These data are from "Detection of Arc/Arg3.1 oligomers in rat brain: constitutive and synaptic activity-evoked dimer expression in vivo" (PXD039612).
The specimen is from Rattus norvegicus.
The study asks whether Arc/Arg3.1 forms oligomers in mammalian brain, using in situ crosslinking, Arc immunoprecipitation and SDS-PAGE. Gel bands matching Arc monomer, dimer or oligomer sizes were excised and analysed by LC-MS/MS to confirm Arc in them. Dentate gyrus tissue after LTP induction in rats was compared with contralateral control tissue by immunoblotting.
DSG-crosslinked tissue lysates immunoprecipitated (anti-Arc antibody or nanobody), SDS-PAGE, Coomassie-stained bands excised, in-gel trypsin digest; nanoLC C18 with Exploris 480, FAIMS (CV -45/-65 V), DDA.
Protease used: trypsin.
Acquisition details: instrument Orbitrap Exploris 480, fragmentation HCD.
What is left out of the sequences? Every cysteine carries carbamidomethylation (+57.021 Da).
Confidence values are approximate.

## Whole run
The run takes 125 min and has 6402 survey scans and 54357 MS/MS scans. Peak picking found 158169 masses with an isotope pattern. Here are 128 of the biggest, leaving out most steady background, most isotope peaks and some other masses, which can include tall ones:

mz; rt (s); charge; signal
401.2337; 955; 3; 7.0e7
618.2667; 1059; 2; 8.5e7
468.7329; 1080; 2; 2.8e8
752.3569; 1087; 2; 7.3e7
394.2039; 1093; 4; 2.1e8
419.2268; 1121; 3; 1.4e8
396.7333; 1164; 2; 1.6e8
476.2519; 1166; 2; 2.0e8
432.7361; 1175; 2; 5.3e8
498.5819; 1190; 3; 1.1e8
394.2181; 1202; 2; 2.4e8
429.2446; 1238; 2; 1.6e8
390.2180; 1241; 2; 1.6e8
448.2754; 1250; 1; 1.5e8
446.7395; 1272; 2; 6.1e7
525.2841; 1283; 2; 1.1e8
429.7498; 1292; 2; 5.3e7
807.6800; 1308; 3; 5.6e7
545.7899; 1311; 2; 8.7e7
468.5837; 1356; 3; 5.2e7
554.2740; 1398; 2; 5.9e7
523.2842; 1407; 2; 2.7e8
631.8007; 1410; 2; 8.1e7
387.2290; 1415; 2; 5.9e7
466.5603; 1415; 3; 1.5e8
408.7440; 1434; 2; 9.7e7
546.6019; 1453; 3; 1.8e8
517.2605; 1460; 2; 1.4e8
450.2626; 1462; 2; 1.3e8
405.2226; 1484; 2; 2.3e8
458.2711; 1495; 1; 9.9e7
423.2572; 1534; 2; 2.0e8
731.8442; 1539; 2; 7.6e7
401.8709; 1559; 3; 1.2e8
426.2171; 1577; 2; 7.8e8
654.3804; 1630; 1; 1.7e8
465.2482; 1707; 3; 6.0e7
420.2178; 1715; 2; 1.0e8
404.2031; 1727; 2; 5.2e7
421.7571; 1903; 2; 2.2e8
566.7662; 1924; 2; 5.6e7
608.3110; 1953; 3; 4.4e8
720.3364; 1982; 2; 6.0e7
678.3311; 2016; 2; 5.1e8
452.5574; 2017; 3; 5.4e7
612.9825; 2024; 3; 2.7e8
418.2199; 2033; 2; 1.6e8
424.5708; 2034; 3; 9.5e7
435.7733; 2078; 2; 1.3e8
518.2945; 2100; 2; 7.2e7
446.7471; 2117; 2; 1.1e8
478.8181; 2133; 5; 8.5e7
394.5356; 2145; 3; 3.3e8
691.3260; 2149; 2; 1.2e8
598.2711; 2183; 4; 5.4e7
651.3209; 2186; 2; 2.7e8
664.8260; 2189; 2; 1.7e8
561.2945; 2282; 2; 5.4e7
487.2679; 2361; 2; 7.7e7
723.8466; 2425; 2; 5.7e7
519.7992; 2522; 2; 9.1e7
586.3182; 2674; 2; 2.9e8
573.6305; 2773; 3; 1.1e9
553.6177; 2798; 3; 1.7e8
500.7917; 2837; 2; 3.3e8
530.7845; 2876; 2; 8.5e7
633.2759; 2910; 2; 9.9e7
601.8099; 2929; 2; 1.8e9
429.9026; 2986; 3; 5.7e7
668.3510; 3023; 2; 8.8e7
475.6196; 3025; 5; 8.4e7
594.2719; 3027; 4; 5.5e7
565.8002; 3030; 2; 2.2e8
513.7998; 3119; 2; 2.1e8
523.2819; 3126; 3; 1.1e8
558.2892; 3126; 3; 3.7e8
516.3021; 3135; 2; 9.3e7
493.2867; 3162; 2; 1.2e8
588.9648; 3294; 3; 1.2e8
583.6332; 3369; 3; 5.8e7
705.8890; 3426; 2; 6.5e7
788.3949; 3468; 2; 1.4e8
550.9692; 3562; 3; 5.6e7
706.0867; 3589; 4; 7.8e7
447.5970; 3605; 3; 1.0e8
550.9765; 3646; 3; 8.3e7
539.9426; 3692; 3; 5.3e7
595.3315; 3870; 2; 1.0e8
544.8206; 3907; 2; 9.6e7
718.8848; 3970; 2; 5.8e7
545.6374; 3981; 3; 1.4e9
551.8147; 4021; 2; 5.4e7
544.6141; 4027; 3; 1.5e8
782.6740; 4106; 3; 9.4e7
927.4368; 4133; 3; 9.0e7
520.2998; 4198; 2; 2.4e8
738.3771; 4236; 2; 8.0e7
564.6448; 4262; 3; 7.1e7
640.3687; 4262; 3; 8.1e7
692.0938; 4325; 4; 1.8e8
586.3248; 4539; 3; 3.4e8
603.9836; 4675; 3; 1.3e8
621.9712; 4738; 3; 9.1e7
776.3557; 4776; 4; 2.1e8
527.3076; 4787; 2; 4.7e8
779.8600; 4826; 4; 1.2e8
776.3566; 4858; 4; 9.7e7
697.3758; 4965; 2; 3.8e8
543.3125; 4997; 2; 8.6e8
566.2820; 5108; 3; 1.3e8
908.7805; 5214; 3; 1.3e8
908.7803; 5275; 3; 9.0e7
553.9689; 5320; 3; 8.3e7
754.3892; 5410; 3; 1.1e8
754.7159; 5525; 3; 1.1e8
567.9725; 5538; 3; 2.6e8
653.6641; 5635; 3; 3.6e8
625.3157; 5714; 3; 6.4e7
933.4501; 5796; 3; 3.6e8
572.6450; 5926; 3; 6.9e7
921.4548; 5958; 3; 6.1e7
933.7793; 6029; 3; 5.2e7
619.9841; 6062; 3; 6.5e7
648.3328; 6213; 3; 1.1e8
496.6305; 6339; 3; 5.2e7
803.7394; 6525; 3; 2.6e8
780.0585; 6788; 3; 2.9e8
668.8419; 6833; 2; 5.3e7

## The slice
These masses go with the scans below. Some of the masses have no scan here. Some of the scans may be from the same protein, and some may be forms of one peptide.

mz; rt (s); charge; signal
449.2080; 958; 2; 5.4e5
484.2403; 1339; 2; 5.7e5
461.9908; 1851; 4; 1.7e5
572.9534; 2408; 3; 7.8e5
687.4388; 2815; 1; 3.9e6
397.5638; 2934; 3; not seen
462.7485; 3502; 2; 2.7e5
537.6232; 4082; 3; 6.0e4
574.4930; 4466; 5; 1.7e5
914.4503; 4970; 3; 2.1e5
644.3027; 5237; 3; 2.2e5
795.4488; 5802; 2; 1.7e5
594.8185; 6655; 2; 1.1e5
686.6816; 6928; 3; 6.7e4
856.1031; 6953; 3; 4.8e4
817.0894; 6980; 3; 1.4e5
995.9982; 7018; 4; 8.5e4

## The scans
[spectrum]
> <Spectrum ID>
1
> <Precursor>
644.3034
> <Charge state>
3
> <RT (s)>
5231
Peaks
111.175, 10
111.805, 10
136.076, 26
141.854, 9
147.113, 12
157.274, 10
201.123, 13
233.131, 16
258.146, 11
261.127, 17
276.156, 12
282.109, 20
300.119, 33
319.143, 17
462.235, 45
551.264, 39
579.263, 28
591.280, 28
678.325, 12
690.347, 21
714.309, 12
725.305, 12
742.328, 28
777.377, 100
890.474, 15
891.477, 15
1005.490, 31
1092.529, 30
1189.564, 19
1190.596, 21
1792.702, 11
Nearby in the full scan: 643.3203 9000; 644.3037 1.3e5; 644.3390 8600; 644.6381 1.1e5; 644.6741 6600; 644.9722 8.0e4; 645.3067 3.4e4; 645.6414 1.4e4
First choice: M[Oxidation]INGFYPSDISVEWEK
Estimated probability: 99%
Peak identities:
136.076  Imm-Y
147.113  y1
201.123  internal-IS
233.131  a2
258.146  y2-H2O
261.127  b2
276.156  y2
282.109  internal-PSD-H2O
300.119  internal-PSD
319.143  internal-NGF
462.235  y3
551.264  a5
579.263  b5
591.280  y4
678.325  b6-CH4SO
690.347  y5
725.305  b6-NH3
742.328  b6
777.377  y6
890.474  y7
891.477  y7 isotope
1005.490  y8
1092.529  y9
1189.564  y10

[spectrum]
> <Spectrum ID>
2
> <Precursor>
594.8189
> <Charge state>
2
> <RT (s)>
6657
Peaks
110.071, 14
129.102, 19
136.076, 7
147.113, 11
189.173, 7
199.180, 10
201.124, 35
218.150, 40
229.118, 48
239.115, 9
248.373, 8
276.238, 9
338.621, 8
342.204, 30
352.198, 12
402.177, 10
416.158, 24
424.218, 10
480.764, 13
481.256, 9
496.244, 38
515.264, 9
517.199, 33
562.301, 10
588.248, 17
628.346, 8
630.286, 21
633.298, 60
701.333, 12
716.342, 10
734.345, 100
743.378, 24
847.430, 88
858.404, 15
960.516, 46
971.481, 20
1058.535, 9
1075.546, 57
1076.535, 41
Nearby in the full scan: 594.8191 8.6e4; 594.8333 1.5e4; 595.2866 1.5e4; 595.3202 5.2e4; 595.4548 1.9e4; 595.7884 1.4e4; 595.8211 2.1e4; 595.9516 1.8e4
First choice: IDILTHYDAK
Estimated probability: 99%
Source protein: Phosphatidylinositol 5-phosphate 4-kinase type-2 alpha (Pip4k2a, Q9R0I8)
Peak identities:
110.071  Imm-H
129.102  y1-H2O
136.076  Imm-Y
147.113  y1
201.124  a2
218.150  y2
229.118  b2
239.115  internal-TH
342.204  b3
352.198  internal-LTH
402.177  internal-THY
416.158  internal-HYD
424.218  y7²⁺
480.764  y8²⁺
496.244  y4
515.264  internal-LTHY
633.298  y5
716.342  y6-H2O
734.345  y6
847.430  y7
960.516  y8
971.481  b8
1075.546  y9

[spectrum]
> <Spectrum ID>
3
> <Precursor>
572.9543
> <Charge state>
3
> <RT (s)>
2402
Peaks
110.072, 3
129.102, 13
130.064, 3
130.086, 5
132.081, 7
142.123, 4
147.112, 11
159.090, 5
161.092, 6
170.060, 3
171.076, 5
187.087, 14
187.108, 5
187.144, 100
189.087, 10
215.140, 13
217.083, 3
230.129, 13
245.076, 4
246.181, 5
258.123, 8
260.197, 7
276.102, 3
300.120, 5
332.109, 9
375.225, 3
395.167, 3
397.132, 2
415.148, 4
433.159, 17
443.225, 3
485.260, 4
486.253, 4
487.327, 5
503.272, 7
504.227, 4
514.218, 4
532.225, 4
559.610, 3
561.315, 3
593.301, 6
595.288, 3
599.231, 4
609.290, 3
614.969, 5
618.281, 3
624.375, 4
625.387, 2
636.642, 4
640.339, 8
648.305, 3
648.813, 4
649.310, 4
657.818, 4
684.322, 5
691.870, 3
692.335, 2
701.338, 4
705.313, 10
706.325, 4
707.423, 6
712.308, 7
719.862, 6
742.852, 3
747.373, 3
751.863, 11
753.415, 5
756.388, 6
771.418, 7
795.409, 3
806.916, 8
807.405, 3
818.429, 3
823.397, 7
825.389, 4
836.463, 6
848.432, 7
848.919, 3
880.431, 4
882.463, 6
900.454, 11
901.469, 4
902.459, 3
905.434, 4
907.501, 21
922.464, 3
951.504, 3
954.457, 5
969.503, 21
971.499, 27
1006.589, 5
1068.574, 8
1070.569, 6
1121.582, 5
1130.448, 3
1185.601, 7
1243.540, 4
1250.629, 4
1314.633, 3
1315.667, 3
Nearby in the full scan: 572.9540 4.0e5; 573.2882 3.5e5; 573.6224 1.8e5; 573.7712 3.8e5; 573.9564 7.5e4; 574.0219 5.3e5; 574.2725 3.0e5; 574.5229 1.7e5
First choice: TITSEDVAEM[Oxidation]HNILK
Estimated probability: 99%
Source protein: Phosphatidylinositol 5-phosphate 4-kinase type-2 alpha (Pip4k2a, Q9R0I8)
Peak identities:
110.072  Imm-H
129.102  y1-H2O
130.086  y1-NH3
147.112  y1
187.144  y3²⁺
215.140  b2
260.197  y2
332.109  internal-SED
433.159  internal-TSED
486.253  y8²⁺
487.327  y4
593.301  y10²⁺
648.813  y11-H2O²⁺
649.310  y11-NH3²⁺
657.818  y11²⁺
692.335  y12-H2O²⁺
701.338  y12²⁺
707.423  y6-CH4SO
719.862  y13-CH4SO²⁺
742.852  y13-H2O²⁺
751.863  y13²⁺
771.418  y6
836.463  y7-CH4SO
900.454  y7
907.501  y8-CH4SO
971.499  y8
1070.569  y9
1185.601  y10
1314.633  y11

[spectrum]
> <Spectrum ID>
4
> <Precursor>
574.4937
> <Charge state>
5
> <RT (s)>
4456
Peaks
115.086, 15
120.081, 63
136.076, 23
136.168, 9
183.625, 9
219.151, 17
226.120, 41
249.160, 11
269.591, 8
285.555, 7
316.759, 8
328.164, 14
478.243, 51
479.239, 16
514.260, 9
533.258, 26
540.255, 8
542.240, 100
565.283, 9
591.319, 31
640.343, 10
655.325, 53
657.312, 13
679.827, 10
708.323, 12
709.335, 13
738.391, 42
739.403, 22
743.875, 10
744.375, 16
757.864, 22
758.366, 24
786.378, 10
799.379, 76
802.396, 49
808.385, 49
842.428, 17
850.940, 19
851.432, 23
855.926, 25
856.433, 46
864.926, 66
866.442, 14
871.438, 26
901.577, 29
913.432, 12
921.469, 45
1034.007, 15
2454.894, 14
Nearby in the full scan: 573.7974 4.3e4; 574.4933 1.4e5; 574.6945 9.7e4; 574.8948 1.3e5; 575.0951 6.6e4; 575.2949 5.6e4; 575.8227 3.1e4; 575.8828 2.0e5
First choice: KYHQYIVECHGVTLLPQFLGM[Oxidation]YR
Estimated probability: 90%
Source protein: Phosphatidylinositol 5-phosphate 4-kinase type-2 alpha (Pip4k2a, Q9R0I8)
Peak identities:
120.081  Imm-F
136.076  Imm-Y
226.120  internal-PQ
328.164  y5²⁺
478.243  y4-CH4SO
514.260  y8²⁺
540.255  b4-NH3
542.240  y4
655.325  y5
679.827  b10²⁺
708.323  b11²⁺
738.391  y6-CH4SO
757.864  b12²⁺
758.366  b12²⁺ isotope
799.379  b13-H2O²⁺
802.396  y6
808.385  b13²⁺
855.926  b14-H2O²⁺
856.433  b14-NH3²⁺
864.926  b14²⁺
913.432  y7-NH3
921.469  b15²⁺

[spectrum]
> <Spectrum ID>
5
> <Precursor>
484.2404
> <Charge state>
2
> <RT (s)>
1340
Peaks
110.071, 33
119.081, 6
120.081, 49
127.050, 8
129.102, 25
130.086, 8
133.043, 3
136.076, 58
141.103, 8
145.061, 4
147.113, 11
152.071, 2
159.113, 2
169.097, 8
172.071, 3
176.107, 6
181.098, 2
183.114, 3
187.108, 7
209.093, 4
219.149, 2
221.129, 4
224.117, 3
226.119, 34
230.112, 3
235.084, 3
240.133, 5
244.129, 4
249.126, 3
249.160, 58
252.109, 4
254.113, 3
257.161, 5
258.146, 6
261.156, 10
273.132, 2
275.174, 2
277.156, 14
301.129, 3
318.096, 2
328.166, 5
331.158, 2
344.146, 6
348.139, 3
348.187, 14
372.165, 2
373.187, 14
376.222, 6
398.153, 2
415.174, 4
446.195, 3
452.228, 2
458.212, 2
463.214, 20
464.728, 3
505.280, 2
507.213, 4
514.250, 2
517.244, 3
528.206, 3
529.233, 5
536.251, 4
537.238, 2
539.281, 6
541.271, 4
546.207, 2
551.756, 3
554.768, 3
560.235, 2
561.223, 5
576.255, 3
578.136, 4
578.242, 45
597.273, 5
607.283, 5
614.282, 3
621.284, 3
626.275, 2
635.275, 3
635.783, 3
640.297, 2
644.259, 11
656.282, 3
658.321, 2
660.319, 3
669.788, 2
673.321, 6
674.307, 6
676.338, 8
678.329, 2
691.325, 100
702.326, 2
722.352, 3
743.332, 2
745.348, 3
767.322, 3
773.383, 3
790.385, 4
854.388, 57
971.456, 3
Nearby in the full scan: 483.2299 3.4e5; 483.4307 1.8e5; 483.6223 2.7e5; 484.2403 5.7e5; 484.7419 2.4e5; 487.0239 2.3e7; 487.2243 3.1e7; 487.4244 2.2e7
First choice: IYIDDSNK
Estimated probability: 99%
Source protein: Phosphatidylinositol 5-phosphate 4-kinase type-2 alpha (Pip4k2a, Q9R0I8)
Peak identities:
129.102  y1-H2O
130.086  y1-NH3
136.076  Imm-Y
147.113  y1
244.129  y2-NH3
249.160  a2
261.156  y2
277.156  b2
318.096  internal-DDS
331.158  y3-NH3
344.146  internal-IDD
348.187  y3
463.214  y4
560.235  y5-H2O
578.242  y5
673.321  y6-H2O
691.325  y6
854.388  y7

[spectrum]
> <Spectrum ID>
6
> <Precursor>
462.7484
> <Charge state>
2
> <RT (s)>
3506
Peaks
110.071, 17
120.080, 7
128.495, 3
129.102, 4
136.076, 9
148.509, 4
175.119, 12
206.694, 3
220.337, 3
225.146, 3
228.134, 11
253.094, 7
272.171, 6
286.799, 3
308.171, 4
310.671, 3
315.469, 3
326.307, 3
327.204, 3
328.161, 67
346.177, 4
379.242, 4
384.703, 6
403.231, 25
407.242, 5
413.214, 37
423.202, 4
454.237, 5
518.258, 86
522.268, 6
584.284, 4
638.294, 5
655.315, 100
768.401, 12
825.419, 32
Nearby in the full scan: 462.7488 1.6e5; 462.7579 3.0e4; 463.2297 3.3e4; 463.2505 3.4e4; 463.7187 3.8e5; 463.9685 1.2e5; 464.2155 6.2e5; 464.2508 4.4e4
First choice: VGIHDVER
Estimated probability: 99%
Source protein: Phosphatidylinositol 5-phosphate 4-kinase type-2 alpha (Pip4k2a, Q9R0I8)
Peak identities:
110.071  Imm-H
129.102  a2
175.119  y1
253.094  internal-HD
308.171  internal-GIH
328.161  y5²⁺
379.242  a4
384.703  y6²⁺
403.231  y3
407.242  b4
413.214  y7²⁺
423.202  internal-GIHD
454.237  p-NH3²⁺
518.258  y4
522.268  b5
638.294  y5-NH3
655.315  y5
768.401  y6
825.419  y7

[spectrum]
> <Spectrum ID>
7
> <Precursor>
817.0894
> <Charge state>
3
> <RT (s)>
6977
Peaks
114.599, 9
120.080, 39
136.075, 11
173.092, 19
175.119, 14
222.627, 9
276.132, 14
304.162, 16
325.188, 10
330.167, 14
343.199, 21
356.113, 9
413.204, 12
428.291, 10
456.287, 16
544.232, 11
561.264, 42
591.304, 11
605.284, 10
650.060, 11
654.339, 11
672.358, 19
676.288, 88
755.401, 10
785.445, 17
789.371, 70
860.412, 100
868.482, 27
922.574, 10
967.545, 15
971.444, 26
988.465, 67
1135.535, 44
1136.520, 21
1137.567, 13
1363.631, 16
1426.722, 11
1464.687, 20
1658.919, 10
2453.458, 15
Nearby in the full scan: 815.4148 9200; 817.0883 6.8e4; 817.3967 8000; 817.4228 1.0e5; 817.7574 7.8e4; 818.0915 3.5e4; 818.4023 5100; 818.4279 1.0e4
First choice: TALGISELTVTDLFQAIDQEER
Estimated probability: 99%
Source protein: Lysophosphatidylcholine acyltransferase 1 (Lpcat1, Q1HAQ0)
Peak identities:
120.080  Imm-F
173.092  b2
175.119  y1
304.162  y2
325.188  b4-H2O
330.167  internal-ISE
343.199  b4
428.291  a5
456.287  b5
544.232  y4-NH3
561.264  y4
654.339  b7-H2O
672.358  b7
676.288  y5
785.445  b8
789.371  y6
860.412  y7
868.482  b9-H2O
967.545  b10-H2O
971.444  y8-NH3
988.465  y8
1135.535  y9
1363.631  y11
1464.687  y12

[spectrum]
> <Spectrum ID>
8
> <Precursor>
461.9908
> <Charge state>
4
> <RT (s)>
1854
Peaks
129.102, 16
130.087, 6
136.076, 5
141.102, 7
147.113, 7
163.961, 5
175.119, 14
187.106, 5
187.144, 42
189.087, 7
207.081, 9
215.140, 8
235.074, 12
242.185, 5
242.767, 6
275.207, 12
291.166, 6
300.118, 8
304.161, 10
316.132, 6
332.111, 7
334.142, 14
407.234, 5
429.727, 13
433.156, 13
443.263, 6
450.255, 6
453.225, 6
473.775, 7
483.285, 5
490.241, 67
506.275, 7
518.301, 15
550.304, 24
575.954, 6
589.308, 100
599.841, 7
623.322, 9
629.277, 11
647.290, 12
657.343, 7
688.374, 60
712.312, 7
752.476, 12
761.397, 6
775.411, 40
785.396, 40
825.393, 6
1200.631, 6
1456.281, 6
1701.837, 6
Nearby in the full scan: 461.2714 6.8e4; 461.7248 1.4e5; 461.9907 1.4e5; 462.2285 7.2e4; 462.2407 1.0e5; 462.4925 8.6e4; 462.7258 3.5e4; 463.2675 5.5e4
Against scan 3, the neutral mass is about 128.09 Da heavier. Shared peaks include that scan's b2 and y1. Shifted by that mass, divided by the ion's charge: that scan's y8²⁺ to 550.304 (y9²⁺ here), y10²⁺ to 657.343 (y11²⁺ here).
First choice: TITSEDVAEM[Oxidation]HNILKK
Estimated probability: 99%
Source protein: Phosphatidylinositol 5-phosphate 4-kinase type-2 alpha (Pip4k2a, Q9R0I8)
Peak identities:
129.102  y1-H2O
130.087  y1-NH3
147.113  y1
187.144  a2
215.140  b2
275.207  y2
332.111  internal-SED
433.156  internal-TSED
450.255  y7²⁺
506.275  y8-NH3²⁺
518.301  y9-CH4SO²⁺
550.304  y9²⁺
599.841  y10²⁺
629.277  b6-H2O
647.290  b6
657.343  y11²⁺
752.476  y6
Further peaks fit a co-eluting peptide: M[Oxidation]SVVWER, charge 2, m/z 461.73; its peaks: y1 175.119, b2 235.074, y2 304.161, b3 334.142, y3 490.241, y4 589.308, y5 688.374, y6 775.411

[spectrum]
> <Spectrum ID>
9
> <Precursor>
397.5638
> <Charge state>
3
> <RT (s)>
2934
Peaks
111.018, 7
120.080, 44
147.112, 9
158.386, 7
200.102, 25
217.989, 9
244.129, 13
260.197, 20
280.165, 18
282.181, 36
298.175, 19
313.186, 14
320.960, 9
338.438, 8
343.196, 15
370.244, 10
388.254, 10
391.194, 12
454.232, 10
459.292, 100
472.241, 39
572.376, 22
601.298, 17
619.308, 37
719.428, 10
First choice: KDVEFLAQLK
Estimated probability: 99%
Source protein: Phosphatidylinositol 5-phosphate 4-kinase type-2 alpha (Pip4k2a, Q9R0I8)
Peak identities:
120.080  Imm-F
147.112  y1
200.102  internal-AQ
244.129  b2
260.197  y2
313.186  internal-LAQ
343.196  b3
370.244  y3-H2O
388.254  y3
454.232  b4-H2O
459.292  y4
472.241  b4
572.376  y5
601.298  b5-H2O
619.308  b5

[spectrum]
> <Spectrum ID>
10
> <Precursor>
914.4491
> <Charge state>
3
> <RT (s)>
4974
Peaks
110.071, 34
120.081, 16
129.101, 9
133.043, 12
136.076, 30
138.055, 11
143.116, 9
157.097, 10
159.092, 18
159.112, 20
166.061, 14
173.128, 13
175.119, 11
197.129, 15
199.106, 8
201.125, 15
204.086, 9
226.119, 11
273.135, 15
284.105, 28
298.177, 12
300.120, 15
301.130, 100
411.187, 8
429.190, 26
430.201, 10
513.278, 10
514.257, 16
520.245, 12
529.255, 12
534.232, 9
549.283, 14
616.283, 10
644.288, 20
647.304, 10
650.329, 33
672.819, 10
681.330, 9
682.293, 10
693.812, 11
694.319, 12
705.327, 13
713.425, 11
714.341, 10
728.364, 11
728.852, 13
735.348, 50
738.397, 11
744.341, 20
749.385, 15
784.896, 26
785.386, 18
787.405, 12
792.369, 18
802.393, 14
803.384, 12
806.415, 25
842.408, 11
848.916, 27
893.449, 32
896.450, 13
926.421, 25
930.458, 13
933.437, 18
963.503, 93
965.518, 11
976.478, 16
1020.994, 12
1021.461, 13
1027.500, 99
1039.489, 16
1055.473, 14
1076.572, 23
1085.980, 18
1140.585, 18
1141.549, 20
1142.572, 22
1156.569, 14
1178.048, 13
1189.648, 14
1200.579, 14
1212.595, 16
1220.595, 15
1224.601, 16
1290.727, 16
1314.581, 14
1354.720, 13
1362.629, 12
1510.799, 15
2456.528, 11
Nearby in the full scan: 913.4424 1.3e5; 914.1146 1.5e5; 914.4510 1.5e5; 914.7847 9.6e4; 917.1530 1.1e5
First choice: YHQYIVECHGVTLLPQFLGM[Oxidation]YR via the M+1 peak
Estimated probability: 99%
Source protein: Phosphatidylinositol 5-phosphate 4-kinase type-2 alpha (Pip4k2a, Q9R0I8)
Peak identities:
110.071  Imm-H
120.081  Imm-F
133.043  Imm-C(cam)
136.076  Imm-Y
175.119  y1
273.135  a2
301.130  b2
429.190  b3
514.257  y8²⁺
644.288  b10²⁺
693.812  b11²⁺
694.319  b11²⁺ isotope
705.327  b5
735.348  b12-H2O²⁺
738.397  y6-CH4SO
744.341  b12²⁺
792.369  b13-NH3²⁺
802.393  y6
848.916  b14-NH3²⁺
930.458  y7
933.437  b7
963.503  y8-CH4SO
1027.500  y8
1140.585  y9
1156.569  y19²⁺
1220.595  y20²⁺
1290.727  y11-CH4SO
1354.720  y11
1510.799  y13

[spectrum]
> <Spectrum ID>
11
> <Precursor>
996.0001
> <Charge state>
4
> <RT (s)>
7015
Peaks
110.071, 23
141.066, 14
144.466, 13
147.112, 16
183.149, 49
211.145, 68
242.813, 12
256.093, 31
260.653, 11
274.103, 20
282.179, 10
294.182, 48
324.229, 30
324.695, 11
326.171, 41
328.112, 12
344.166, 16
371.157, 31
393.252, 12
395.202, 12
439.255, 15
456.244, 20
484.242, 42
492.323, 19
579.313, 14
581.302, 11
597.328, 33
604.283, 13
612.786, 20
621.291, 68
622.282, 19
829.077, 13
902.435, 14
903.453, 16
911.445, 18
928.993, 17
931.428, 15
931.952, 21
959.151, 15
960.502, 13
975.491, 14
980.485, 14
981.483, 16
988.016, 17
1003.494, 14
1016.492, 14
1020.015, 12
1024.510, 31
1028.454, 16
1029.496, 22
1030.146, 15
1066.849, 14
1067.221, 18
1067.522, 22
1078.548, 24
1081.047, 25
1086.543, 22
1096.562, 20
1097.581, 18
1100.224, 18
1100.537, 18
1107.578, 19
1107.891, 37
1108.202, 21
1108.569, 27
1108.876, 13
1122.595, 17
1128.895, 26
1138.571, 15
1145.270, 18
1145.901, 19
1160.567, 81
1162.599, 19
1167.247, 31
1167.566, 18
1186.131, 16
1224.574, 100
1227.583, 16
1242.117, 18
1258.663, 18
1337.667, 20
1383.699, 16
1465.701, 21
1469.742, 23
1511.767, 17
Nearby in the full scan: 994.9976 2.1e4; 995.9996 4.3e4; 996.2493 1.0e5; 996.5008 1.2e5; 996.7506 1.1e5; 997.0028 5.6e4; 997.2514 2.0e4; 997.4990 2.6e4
First choice: ASDPLLSVLM[Oxidation]WGVNHSINELSHVQIPVMLM[Dioxidation]PDDFK
Estimated probability: 20%
Not ruled out: ASDPLLSVLM[Oxidation]WGVNHSINELSHVQIPVM[Dioxidation]LMPDDFK (prob. 15%)
The peaks do not settle the modification site.
Source protein: Phosphatidylinositol 5-phosphate 4-kinase type-2 alpha (Pip4k2a, Q9R0I8), if the peptide is right
Peak identities for the leading candidate:
110.071  Imm-H
141.066  b2-H2O
147.112  y1
256.093  b3-H2O
274.103  b3
294.182  y2
324.229  internal-PLL
326.171  internal-DPL
328.112  internal-PDD
371.157  b4
439.255  internal-DPLL
456.244  a5
484.242  b5
579.313  b6-H2O
597.328  b6
604.283  y10-NH3²⁺
612.786  y10²⁺
621.291  y5
1028.454  y8
1066.849  y27³⁺
1128.895  y29³⁺
1224.574  y10
1337.667  y11
1465.701  y12
1469.742  y25²⁺

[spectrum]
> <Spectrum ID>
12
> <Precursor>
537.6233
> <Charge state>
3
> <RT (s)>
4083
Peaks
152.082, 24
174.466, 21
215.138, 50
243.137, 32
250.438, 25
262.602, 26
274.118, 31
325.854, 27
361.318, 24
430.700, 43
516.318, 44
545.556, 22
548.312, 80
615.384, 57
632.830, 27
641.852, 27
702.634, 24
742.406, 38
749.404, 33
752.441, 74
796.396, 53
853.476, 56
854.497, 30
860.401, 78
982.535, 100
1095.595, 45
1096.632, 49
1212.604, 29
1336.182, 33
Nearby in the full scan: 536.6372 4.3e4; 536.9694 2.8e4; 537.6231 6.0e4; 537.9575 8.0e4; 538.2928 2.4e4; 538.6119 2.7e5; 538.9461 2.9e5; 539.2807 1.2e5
First choice: IESWLETHVVLER
Estimated probability: 99%
Source protein: (E3-independent) E2 ubiquitin-conjugating enzyme (Ube2o, A0A8I6A0W6)
Peak identities:
215.138  a2
243.137  b2
274.118  internal-SW
516.318  y4
548.312  y9²⁺
615.384  y5
632.830  y10-NH3²⁺
752.441  y6
853.476  y7
982.535  y8
1095.595  y9

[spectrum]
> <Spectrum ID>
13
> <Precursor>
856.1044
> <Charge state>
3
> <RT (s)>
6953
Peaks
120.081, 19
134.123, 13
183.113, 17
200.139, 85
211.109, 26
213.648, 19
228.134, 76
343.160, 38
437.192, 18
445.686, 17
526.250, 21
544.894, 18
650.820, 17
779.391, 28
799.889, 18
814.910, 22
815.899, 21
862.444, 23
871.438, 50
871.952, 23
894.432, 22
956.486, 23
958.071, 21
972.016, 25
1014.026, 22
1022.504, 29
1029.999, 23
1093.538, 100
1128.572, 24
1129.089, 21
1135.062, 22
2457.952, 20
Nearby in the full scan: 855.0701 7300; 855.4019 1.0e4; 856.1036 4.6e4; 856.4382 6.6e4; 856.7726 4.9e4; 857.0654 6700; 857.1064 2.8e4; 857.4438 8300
First choice: none found

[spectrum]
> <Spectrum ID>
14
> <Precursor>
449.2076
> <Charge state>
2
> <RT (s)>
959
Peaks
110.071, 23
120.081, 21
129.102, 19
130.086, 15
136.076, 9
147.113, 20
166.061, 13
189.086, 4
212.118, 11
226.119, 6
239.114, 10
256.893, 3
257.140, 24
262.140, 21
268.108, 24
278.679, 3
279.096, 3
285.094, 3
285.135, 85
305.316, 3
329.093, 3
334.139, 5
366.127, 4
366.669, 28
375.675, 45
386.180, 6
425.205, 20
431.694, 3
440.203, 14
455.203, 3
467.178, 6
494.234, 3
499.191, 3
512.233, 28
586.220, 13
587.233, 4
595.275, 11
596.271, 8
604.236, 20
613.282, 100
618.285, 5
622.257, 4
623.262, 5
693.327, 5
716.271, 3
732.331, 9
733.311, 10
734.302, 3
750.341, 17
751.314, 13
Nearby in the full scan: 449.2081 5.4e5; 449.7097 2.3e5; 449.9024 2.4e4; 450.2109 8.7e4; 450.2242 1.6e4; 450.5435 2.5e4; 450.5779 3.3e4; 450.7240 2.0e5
First choice: FHTSYDK
Estimated probability: 99%
Source protein: Phosphatidylinositol 5-phosphate 4-kinase type-2 alpha (Pip4k2a, Q9R0I8)
Peak identities:
110.071  Imm-H
120.081  Imm-F
129.102  y1-H2O
130.086  y1-NH3
136.076  Imm-Y
147.113  y1
189.086  internal-TS
239.114  internal-HT
257.140  a2
262.140  y2
279.096  internal-YD
285.135  b2
366.127  internal-SYD
366.669  y6-H2O²⁺
375.675  y6²⁺
386.180  b3
425.205  y3
440.203  p-H2O²⁺
455.203  b4-H2O
467.178  internal-TSYD
512.233  y4
595.275  y5-H2O
613.282  y5
732.331  y6-H2O
733.311  y6-NH3
750.341  y6
751.314  b6

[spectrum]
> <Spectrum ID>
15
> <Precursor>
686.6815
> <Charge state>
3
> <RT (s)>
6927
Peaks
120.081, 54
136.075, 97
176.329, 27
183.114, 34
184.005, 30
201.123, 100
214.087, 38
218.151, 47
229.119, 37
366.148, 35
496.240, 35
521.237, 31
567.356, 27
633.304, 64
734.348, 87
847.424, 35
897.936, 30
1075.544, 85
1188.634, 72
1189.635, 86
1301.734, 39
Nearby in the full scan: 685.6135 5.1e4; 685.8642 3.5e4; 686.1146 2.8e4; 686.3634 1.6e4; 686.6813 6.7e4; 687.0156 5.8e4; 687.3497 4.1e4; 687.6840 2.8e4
Against scan 2, this peptide measures about 869.40 Da heavier. Shared peaks include scan 2's y2, y4, y5, y6, y7 and y9.
First choice: EVYFM[Oxidation]AIIDILTHYDAK
Estimated probability: 99%
Source protein: Phosphatidylinositol 5-phosphate 4-kinase type-2 alpha (Pip4k2a, Q9R0I8)
Peak identities:
120.081  Imm-F
136.075  Imm-Y
201.123  a2
218.151  y2
229.119  b2
366.148  internal-FM[Oxidation]A
496.240  y4
521.237  b4-H2O
633.304  y5
734.348  y6
847.424  y7
1075.544  y9
1188.634  y10
1189.635  y10 isotope
1301.734  y11

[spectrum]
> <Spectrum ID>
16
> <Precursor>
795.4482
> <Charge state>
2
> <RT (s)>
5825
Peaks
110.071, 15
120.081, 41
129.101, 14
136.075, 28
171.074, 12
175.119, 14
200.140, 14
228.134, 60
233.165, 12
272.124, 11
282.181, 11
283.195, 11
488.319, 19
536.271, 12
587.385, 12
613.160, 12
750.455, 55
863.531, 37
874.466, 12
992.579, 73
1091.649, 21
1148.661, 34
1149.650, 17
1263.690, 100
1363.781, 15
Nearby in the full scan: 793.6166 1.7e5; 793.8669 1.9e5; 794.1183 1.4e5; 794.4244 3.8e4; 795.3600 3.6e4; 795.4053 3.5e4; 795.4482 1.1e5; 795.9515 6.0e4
First choice: LNVDGVEIYVIVTR
Estimated probability: 99%
Source protein: Phosphatidylinositol 5-phosphate 4-kinase type-2 alpha (Pip4k2a, Q9R0I8)
Peak identities:
136.075  Imm-Y
175.119  y1
200.140  a2
228.134  b2
272.124  internal-VDG
488.319  y4
587.385  y5
750.455  y6
863.531  y7
992.579  y8
1091.649  y9
1148.661  y10
1263.690  y11

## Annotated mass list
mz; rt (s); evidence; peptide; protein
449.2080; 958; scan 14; FHTSYDK; Pip4k2a
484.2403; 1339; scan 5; IYIDDSNK; Pip4k2a
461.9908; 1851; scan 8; TITSEDVAEM[Oxidation]HNILKK; Pip4k2a
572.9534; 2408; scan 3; TITSEDVAEM[Oxidation]HNILK; Pip4k2a
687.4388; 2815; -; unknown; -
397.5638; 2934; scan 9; KDVEFLAQLK; Pip4k2a
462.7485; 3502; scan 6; VGIHDVER; Pip4k2a
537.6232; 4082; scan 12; IESWLETHVVLER; Ube2o
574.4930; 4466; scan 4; KYHQYIVECHGVTLLPQFLGM[Oxidation]YR; Pip4k2a
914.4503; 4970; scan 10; YHQYIVECHGVTLLPQFLGM[Oxidation]YR via the M+1 peak; Pip4k2a
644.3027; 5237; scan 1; M[Oxidation]INGFYPSDISVEWEK; -
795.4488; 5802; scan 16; LNVDGVEIYVIVTR; Pip4k2a
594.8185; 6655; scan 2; IDILTHYDAK; Pip4k2a
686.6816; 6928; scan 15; EVYFM[Oxidation]AIIDILTHYDAK; Pip4k2a
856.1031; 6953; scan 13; unknown; -
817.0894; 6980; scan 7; TALGISELTVTDLFQAIDQEER; Lpcat1
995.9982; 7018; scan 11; ASDPLLSVLM[Oxidation]WGVNHSINELSHVQIPVMLM[Dioxidation]PDDFK (only a guess); Pip4k2a, if the peptide is right

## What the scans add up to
- Scans 2, 3, 4, 5, 6, 8, 9, 10, 14, 15 and 16: 11 peptides of Phosphatidylinositol 5-phosphate 4-kinase type-2 alpha (Pip4k2a, Q9R0I8). These scans cover residues 134-140, 146-197, 245-252, 261-270, 278-285 and 351-367 of its 406 residues. Scan 11 may belong here too.